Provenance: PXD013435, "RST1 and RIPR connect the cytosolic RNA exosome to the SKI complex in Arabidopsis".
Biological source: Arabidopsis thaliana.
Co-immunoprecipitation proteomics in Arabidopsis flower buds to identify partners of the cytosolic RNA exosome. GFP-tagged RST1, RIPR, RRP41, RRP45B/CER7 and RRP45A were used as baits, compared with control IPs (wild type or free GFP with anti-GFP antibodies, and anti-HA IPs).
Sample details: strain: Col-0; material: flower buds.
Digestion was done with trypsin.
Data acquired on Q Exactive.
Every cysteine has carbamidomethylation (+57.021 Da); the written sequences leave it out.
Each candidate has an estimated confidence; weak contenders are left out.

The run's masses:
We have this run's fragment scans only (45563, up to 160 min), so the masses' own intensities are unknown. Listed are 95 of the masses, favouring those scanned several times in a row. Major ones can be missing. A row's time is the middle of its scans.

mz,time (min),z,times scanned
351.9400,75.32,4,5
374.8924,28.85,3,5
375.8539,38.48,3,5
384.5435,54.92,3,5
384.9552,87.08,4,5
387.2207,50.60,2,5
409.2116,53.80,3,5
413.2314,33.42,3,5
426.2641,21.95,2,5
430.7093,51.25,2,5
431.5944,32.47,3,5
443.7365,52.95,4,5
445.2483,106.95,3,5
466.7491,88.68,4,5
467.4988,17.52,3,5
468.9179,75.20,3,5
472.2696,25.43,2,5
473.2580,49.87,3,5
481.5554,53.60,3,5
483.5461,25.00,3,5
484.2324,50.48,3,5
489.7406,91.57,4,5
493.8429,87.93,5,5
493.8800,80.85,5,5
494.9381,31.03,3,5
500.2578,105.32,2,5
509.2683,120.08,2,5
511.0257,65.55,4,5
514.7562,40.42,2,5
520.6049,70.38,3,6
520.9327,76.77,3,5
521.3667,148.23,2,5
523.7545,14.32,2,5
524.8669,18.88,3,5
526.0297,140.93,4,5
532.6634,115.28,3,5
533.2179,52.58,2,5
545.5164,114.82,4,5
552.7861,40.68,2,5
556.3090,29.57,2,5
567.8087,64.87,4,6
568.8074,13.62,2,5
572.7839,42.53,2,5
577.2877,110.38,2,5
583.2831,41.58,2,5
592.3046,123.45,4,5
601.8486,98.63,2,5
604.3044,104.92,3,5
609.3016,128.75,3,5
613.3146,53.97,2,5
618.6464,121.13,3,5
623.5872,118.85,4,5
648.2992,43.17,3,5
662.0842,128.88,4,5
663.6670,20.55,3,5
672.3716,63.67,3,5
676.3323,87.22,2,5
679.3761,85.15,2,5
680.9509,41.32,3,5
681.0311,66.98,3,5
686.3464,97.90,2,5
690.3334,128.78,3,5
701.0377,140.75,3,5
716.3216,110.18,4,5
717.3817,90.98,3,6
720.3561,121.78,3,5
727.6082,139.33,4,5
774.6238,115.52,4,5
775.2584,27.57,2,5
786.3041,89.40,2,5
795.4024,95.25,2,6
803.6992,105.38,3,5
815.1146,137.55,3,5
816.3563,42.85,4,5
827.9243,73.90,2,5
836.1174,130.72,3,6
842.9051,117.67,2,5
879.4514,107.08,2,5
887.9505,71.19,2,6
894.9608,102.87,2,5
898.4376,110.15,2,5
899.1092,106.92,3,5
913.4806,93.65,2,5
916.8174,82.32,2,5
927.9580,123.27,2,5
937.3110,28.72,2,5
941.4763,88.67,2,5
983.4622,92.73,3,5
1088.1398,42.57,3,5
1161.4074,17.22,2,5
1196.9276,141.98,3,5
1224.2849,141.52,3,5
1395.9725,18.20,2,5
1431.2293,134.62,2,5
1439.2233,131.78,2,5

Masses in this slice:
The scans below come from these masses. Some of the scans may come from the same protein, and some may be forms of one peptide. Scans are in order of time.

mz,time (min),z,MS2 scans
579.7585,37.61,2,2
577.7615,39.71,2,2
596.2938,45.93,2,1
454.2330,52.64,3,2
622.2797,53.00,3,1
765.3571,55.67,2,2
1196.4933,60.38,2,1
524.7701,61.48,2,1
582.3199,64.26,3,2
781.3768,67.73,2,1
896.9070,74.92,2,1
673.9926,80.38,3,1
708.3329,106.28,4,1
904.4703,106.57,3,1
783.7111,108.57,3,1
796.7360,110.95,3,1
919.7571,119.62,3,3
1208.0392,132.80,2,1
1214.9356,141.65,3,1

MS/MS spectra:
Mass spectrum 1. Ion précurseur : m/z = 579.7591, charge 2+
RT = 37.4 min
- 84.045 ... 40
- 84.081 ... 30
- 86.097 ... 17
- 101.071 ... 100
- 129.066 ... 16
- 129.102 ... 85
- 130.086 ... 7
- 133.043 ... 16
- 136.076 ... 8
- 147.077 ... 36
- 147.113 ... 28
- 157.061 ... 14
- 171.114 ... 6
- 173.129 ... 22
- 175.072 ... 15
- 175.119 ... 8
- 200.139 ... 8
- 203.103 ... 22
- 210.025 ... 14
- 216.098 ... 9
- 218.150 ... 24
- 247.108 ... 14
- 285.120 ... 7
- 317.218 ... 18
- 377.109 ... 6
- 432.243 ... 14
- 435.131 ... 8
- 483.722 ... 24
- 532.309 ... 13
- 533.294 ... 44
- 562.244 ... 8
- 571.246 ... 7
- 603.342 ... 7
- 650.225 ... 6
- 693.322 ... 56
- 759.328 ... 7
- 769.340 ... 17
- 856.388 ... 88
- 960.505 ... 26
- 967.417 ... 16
Assignment: SSQYCTDVAK
Estimated probability: 0.99
Peaks accounted for:
ion	m/z
Q-NH3 immonium	84.045
K-NH3 immonium	84.081
Q immonium	101.071
y1-H2O	129.102
y1-NH3	130.086
C(cam) immonium	133.043
Y immonium	136.076
a2	147.077
y1	147.113
b2-H2O	157.061
VA internal	171.114
b2	175.072
y2-H2O	200.139
SQ internal	216.098
y2	218.150
b3-H2O	285.120
y3	317.218
y4	432.243
y8-H2O++	483.722
y5	533.294
p-NH3++	571.246
y6	693.322
y7	856.388
y8-NH3	967.417

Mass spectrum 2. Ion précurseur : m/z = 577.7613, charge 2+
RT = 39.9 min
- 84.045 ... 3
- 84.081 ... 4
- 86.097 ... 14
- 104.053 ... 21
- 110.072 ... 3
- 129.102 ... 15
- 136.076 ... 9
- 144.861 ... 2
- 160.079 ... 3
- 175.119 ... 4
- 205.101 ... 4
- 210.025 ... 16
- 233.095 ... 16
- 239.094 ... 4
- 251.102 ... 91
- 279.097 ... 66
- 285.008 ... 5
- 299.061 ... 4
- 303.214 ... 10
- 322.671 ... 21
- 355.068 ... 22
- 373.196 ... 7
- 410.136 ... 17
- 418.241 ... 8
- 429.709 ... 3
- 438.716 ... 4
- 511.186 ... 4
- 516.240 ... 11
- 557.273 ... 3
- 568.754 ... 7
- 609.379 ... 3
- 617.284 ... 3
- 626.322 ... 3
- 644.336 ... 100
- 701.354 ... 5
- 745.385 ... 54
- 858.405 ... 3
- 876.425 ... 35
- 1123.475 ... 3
Assignment: DYMTPEDRK
Estimated probability: 0.99
Peaks accounted for:
ion	m/z
E-H2O immonium	84.045
K-NH3 immonium	84.081
M immonium	104.053
y1-H2O	129.102
Y immonium	136.076
MT-CO internal	205.101
MT internal	233.095
a2	251.102
b2	279.097
y2	303.214
y5++	322.671
y6++	373.196
b3	410.136
y3	418.241
y7-H2O++	429.709
y7++	438.716
b4	511.186
p-H2O++	568.754
y5-H2O	626.322
y5	644.336
y6	745.385
y7	876.425

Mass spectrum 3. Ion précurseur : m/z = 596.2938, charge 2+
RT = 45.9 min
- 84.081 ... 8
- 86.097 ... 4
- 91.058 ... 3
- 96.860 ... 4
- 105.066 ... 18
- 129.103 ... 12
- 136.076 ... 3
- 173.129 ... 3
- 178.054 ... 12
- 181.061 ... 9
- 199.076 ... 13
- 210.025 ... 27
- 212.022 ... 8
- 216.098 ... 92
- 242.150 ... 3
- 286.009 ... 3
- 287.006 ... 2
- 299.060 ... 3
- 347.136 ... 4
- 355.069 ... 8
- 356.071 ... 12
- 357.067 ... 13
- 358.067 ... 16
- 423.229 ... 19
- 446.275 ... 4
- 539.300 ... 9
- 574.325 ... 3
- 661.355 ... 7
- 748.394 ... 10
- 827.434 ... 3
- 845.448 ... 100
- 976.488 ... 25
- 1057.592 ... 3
Assignment: SQMPSSQGTLR
Estimated probability: 0.99
Peaks accounted for:
ion	m/z
L/I immonium	86.097
b2	216.098
b3	347.136
y8++	423.229
y4	446.275
y5	574.325
y6	661.355
y7	748.394
y8-H2O	827.434
y8	845.448
y9	976.488

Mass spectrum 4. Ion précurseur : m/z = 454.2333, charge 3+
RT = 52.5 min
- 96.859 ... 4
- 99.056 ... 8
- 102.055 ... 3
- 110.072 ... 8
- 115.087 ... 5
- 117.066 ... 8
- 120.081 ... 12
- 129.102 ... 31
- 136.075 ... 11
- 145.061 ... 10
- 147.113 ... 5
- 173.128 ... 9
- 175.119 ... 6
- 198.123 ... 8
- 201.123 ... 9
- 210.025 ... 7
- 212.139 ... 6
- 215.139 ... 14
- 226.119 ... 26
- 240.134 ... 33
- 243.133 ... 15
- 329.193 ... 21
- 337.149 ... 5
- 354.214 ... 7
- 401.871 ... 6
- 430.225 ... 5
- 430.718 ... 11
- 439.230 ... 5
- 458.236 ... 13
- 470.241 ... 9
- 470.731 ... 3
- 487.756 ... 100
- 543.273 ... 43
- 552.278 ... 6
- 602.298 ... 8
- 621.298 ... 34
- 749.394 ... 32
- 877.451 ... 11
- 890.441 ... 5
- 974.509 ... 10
Assignment: GSLEPQKYEGPR
Estimated probability: 0.99
Peaks accounted for:
ion	m/z
E immonium	102.055
a2	117.066
Y immonium	136.075
b2	145.061
SL-CO internal	173.128
y1	175.119
PQ-CO internal	198.123
SL internal	201.123
LE-CO internal	215.139
PQ internal	226.119
b3-H2O	240.134
LE internal	243.133
y3	329.193
PQK internal	354.214
y7-H2O++	430.225
y7-NH3++	430.718
y7++	439.230
y4	458.236
y8++	487.756
y9-H2O++	543.273
y9++	552.278
y5	621.298
y6	749.394
y7	877.451
y8	974.509

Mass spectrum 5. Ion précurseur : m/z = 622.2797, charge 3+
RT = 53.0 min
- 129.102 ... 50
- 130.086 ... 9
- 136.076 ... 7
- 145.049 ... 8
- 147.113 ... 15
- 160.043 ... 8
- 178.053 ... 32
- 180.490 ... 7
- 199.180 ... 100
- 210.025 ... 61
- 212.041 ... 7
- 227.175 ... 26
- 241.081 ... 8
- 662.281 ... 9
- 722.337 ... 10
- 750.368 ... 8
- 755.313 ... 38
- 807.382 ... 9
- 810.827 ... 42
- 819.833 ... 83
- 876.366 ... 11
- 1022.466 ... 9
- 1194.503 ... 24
Assignment: LIEGEEGDEEMNRSEK
Estimated probability: 0.90
Peaks accounted for:
ion	m/z
y1-H2O	129.102
y1-NH3	130.086
y1	147.113
a2	199.180
b2	227.175
y11++	662.281
y13++	755.313
y14-H2O++	810.827
y14++	819.833
y15++	876.366
y8	1022.466
y10	1194.503

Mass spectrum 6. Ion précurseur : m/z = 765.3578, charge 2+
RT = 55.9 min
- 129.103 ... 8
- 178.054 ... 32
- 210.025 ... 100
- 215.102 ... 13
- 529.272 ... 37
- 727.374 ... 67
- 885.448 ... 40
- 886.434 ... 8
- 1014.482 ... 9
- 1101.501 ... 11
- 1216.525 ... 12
Assignment: VDVDSEGTPTPQER
Estimated probability: 0.99
Peaks accounted for:
ion	m/z
b2	215.102
y4	529.272
y6	727.374
y8	885.448
y9	1014.482
y10	1101.501
y11	1216.525

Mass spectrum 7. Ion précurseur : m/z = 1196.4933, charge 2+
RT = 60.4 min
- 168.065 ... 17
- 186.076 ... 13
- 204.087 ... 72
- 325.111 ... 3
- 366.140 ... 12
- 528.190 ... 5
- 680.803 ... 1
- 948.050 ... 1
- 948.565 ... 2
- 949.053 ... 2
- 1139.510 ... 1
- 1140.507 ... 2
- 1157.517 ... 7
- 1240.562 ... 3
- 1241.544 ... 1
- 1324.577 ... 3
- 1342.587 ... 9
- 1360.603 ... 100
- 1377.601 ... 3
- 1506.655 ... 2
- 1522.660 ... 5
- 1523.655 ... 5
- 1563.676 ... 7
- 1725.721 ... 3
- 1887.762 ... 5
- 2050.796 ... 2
Assignment: unassigned

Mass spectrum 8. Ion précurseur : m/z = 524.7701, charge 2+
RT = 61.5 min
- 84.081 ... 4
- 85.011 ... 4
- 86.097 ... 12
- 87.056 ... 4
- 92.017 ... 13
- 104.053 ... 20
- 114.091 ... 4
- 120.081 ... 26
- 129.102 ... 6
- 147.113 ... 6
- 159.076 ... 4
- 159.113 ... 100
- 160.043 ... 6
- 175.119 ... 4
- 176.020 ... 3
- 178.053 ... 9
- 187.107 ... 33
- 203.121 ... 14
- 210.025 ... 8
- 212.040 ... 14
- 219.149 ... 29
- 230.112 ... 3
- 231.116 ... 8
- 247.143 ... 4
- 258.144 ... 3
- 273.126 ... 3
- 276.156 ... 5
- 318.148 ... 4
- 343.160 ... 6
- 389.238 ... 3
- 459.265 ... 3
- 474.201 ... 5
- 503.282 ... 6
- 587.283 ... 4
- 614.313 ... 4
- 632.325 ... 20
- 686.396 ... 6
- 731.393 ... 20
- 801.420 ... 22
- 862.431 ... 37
Assignment: SVMVENIEK
Estimated probability: 0.99
Peaks accounted for:
ion	m/z
K-NH3 immonium	84.081
L/I immonium	86.097
N immonium	87.056
M immonium	104.053
y1-H2O	129.102
y1	147.113
a2	159.113
b2	187.107
VM-CO internal	203.121
VM internal	231.116
y2-H2O	258.144
y2	276.156
b3	318.148
VEN internal	343.160
y3	389.238
MVEN internal	474.201
y4	503.282
y5-H2O	614.313
y5	632.325
y6	731.393
y7	862.431

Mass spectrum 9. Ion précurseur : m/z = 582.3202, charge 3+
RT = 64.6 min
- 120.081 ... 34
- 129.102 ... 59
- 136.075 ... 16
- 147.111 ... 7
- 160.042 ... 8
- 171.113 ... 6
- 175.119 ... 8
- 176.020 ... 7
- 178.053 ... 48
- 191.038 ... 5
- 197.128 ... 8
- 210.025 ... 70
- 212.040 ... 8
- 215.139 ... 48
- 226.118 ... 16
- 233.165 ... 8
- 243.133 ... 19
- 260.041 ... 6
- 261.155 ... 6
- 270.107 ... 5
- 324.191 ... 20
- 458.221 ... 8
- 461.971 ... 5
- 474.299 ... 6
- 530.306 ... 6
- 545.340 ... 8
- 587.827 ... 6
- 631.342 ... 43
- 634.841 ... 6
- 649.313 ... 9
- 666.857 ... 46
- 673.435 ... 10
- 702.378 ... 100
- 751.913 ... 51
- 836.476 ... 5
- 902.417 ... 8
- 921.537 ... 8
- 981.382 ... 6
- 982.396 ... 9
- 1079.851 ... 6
Assignment: ELVAASEDEKKAVLSR
Estimated probability: 0.99
Peaks accounted for:
ion	m/z
VA internal	171.113
y1	175.119
a2	215.139
b2	243.133
b3-H2O	324.191
y4	474.299
y5	545.340
y10++	587.827
y11++	631.342
y12++	666.857
y6	673.435
y13++	702.378
y14++	751.913

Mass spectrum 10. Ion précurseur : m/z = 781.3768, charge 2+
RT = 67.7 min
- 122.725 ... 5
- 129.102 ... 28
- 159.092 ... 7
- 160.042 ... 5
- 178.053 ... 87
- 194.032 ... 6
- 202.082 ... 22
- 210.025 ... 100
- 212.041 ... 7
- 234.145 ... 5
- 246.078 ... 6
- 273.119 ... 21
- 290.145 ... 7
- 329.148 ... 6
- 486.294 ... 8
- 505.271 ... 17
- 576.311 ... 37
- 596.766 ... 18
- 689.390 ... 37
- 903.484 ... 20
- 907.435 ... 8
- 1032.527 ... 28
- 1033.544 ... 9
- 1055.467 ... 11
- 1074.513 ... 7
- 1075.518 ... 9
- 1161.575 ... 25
Assignment: SNAQEEDVIAGSSVR
Estimated probability: 0.99
Peaks accounted for:
ion	m/z
b2	202.082
b3	273.119
y5	505.271
y6	576.311
y7	689.390
y9	903.484
y10	1032.527
y11	1161.575

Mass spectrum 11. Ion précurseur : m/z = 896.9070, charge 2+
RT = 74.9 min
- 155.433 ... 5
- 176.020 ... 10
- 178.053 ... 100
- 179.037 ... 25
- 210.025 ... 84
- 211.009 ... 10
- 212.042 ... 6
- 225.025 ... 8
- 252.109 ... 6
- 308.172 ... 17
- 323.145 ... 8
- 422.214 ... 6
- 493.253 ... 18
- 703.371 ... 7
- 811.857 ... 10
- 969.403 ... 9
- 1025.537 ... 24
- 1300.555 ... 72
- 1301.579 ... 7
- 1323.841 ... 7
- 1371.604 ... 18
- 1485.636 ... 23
Assignment: VAHNAPAYAMNDEFSR
Estimated probability: 0.90
Peaks accounted for:
ion	m/z
b3	308.172
AHN internal	323.145
b4	422.214
b5	493.253
y14++	811.857
y8	969.403
y11	1300.555
y12	1371.604
y13	1485.636

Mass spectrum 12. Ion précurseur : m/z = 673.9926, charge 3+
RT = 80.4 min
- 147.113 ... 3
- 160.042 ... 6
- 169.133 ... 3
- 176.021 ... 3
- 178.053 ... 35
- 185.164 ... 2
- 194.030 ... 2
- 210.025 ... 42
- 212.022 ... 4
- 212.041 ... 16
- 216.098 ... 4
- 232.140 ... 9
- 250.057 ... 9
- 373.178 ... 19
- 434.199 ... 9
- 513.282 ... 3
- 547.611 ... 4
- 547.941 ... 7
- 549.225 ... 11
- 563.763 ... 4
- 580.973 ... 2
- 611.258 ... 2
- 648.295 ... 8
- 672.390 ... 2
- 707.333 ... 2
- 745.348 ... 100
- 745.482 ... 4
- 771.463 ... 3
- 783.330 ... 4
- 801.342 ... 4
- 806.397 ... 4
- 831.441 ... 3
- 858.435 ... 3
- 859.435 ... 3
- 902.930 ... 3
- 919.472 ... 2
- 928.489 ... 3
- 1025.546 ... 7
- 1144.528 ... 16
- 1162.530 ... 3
Assignment: NTKPPSFSDSTIPVDSDGR
Estimated probability: 0.90
Peaks accounted for:
ion	m/z
b2	216.098
y2	232.140
y7++	373.178
y4	434.199
y5	549.225
y6	648.295
y7	745.348
y8	858.435
b8	859.435
y17++	902.930
b11-H2O	1144.528
b11	1162.530

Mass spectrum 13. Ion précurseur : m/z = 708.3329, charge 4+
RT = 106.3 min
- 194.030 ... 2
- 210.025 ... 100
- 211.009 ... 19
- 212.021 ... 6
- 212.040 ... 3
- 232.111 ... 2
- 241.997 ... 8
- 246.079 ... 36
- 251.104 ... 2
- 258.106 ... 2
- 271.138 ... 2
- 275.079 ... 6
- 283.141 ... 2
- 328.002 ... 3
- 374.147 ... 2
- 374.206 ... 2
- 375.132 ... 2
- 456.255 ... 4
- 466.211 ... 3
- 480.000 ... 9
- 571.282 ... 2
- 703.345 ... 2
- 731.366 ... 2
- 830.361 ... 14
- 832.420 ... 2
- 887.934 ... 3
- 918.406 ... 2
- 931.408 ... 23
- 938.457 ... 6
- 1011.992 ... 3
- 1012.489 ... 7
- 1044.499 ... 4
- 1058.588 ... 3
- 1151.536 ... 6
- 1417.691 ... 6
Assignment: GVNCVDYFTGGDKPYLITGSDDHTAK
Estimated probability: 0.90
Peaks accounted for:
ion	m/z
b3	271.138
VNC internal	374.147
PYL internal	374.206
CVD internal	375.132
y4	456.255
y9++	466.211
y5	571.282
y8	830.361
y17++	887.934
y9	931.408
y18++	938.457
y19++	1011.992
y19++ isotope	1012.489
y10	1044.499
y13	1417.691

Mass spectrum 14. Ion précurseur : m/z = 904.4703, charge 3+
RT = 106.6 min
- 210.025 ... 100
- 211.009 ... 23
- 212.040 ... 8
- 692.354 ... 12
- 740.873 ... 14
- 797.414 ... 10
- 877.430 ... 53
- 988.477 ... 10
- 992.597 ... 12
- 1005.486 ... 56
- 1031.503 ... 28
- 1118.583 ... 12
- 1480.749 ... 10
Assignment: VGDLQRPLISDDGNLIQGQTSEVTR
Estimated probability: 0.90
Peaks accounted for:
ion	m/z
y6	692.354
b14++	740.873
b15++	797.414
y8	877.430
y9-NH3	988.477
b9	992.597
y9	1005.486
y10	1118.583
b14	1480.749

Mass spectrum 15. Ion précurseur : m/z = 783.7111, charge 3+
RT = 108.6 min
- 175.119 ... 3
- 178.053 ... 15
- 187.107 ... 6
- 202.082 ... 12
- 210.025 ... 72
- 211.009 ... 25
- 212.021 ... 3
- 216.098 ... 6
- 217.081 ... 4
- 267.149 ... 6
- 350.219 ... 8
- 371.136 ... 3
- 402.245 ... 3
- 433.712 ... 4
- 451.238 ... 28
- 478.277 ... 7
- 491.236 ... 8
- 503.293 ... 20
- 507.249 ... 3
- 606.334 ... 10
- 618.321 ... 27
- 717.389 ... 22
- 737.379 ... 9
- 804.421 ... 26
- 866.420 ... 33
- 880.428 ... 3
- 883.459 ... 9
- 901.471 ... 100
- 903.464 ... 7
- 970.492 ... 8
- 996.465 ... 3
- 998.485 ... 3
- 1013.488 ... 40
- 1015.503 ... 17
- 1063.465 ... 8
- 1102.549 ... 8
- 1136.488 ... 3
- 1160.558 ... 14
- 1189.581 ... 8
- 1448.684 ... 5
Assignment: VLHQQMEFFSSNPSVDTLNR
Estimated probability: 0.90
Peaks accounted for:
ion	m/z
y1	175.119
SV internal	187.107
SN internal	202.082
DT internal	217.081
b3	350.219
y3	402.245
b7++	433.712
y8++	451.238
b4	478.277
y4	503.293
b8++	507.249
b5	606.334
y5	618.321
y6	717.389
b6	737.379
y7	804.421
b7	866.420
y8-H2O	883.459
y8	901.471
b8-NH3	996.465
y9-NH3	998.485
b8	1013.488
y10	1102.549
b9	1160.558
y11	1189.581

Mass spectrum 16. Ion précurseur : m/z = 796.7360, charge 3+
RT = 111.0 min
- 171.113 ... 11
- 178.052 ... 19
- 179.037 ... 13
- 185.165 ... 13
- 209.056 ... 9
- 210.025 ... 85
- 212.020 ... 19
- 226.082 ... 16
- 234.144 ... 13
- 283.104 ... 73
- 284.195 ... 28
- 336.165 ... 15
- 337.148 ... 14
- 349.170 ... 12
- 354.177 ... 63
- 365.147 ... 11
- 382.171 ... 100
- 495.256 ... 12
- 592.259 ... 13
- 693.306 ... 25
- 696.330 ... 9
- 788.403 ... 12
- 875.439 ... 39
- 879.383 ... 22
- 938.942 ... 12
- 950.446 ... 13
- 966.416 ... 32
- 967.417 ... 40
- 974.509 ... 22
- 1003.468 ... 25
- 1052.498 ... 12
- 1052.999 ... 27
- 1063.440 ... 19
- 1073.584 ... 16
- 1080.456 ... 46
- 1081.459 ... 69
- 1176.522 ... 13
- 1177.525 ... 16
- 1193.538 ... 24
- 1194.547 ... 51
Assignment: GLLVEDEDEEGKVVSGSLRPVC isolated at M+1
Estimated probability: 0.90
Peaks accounted for:
ion	m/z
b2	171.113
b3	284.195
y7	788.403
y8	875.439
y9	974.509
y19++	1052.498
y19++ isotope	1052.999
y10	1073.584

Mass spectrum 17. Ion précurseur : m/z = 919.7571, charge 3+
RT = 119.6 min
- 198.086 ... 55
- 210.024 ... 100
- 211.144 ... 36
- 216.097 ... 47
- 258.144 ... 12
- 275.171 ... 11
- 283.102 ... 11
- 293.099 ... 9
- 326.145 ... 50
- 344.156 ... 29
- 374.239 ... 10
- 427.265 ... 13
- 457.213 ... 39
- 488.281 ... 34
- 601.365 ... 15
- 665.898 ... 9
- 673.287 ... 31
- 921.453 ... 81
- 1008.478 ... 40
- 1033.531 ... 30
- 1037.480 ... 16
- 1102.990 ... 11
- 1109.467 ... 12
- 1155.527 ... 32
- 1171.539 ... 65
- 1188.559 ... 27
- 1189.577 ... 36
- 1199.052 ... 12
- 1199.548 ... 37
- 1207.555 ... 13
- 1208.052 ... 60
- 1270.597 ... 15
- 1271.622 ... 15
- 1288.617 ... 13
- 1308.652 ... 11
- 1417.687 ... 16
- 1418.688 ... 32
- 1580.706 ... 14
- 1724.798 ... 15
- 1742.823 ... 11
Assignment: no peptide assigned

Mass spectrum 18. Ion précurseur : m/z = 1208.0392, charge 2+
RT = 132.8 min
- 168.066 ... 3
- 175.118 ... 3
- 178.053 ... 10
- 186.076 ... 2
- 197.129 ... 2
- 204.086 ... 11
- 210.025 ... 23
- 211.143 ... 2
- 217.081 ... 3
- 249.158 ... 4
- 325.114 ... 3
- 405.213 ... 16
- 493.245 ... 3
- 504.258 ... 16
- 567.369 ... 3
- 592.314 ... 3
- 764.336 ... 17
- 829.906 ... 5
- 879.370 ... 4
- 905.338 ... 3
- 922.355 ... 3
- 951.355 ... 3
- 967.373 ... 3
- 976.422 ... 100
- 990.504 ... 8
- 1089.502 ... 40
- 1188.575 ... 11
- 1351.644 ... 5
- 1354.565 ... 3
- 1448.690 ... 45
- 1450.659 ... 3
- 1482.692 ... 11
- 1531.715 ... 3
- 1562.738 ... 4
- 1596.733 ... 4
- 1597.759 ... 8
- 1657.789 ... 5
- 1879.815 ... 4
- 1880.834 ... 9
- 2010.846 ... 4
Assignment: YLQMSDDNPYVIPDMEPTMR
Estimated probability: 0.99
Peaks accounted for:
ion	m/z
y1	175.118
IP internal	211.143
a2	249.158
b3	405.213
y4	504.258
y6	764.336
y7	879.370
b8	967.373
y8	976.422
y9	1089.502
y10	1188.575
y11	1351.644
y12	1448.690
y13	1562.738
y16	1879.815
y16 isotope	1880.834
y17	2010.846

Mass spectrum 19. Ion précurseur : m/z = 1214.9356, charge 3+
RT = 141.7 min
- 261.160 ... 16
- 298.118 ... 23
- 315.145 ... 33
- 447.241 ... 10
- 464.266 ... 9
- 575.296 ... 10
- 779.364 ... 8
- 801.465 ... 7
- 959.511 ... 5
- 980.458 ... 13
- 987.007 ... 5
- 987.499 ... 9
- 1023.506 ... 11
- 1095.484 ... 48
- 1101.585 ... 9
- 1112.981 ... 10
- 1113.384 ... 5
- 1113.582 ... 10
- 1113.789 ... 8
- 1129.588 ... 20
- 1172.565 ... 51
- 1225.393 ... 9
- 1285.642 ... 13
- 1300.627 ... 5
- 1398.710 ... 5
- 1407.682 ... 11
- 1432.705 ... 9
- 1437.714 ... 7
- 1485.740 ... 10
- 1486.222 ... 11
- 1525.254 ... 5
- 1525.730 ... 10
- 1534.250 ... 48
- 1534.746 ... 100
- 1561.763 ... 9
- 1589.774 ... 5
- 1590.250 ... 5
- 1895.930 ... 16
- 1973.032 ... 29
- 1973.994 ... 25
Assignment: LFWQPPLEEGEEVDPSKVEFLPLGFDEFYGK isolated at M+1
Estimated probability: 0.90
Peaks accounted for:
ion	m/z
b2	261.160
b3	447.241
b4	575.296
y17++	987.007
y10	1172.565
y11	1285.642
y12	1432.705
y26++	1485.740
y27-H2O++	1525.254
y27-NH3++	1525.730
y27++	1534.250
y27++ isotope	1534.746
y13	1561.763
y28-NH3++	1589.774
y17	1973.032

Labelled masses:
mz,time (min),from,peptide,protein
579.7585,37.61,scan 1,SSQYCTDVAK,"2-oxoglutarate dehydrogenase, mitochondrial (F4IWV2)"
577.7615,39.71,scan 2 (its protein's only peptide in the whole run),DYMTPEDRK,TIC100 (rests on one peptide)
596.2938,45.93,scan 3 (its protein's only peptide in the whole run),SQMPSSQGTLR,MORF4 (rests on one peptide)
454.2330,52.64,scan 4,GSLEPQKYEGPR,PDIL2-1
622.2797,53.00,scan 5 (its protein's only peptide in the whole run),LIEGEEGDEEMNRSEK,Uncharacterized protein (A0A178WL35) (rests on one peptide)
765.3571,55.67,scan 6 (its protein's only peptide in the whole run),VDVDSEGTPTPQER,CBSDUF6 (rests on one peptide)
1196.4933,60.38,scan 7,unassigned,-
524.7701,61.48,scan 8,SVMVENIEK,VAMP714
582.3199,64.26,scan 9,ELVAASEDEKKAVLSR,PDIL2-1
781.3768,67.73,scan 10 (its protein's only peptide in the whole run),SNAQEEDVIAGSSVR,PAT09 (rests on one peptide)
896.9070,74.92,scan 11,VAHNAPAYAMNDEFSR,VAMP714
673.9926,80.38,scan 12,NTKPPSFSDSTIPVDSDGR,NRT2.7
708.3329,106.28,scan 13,GVNCVDYFTGGDKPYLITGSDDHTAK,At3g15980 (or a close relative)
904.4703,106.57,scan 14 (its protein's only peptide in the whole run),VGDLQRPLISDDGNLIQGQTSEVTR,KAPP (rests on one peptide)
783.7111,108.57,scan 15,VLHQQMEFFSSNPSVDTLNR,VAMP714
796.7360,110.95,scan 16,GLLVEDEDEEGKVVSGSLRPVC isolated at M+1,NRT2.7
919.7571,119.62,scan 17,unassigned,-
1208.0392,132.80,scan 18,YLQMSDDNPYVIPDMEPTMR,"2-oxoglutarate dehydrogenase, mitochondrial (F4IWV2)"
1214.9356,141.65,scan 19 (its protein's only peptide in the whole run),LFWQPPLEEGEEVDPSKVEFLPLGFDEFYGK isolated at M+1,TIC100 (rests on one peptide)

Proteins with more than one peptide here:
- Scans 1 and 18: 2 peptides of 2-oxoglutarate dehydrogenase, mitochondrial (At3g55410, F4IWV2). These scans cover residues 445-454 and 783-802 of its 1017 residues.
- Scans 2 and 19: 2 peptides of Protein TIC 100 (TIC100, Q8LPR8). These scans cover residues 287-295 and 533-563 of its 871 residues.
- Scans 4 and 9: 2 peptides of Protein disulfide-isomerase like 2-1 (PDIL2-1, O22263). These scans cover residues 106-117 and 275-290 of its 361 residues.
- Scans 8, 11 and 15: 3 peptides of Vesicle-associated membrane protein 714 (VAMP714, Q9FMR5). These scans cover residues 95-130 and 140-148 of its 221 residues.
- Scans 12 and 16: 2 peptides of High affinity nitrate transporter 2.7 (NRT2.7, Q9LYK2). These scans cover residues 7-25 and 472-493 of its 493 residues.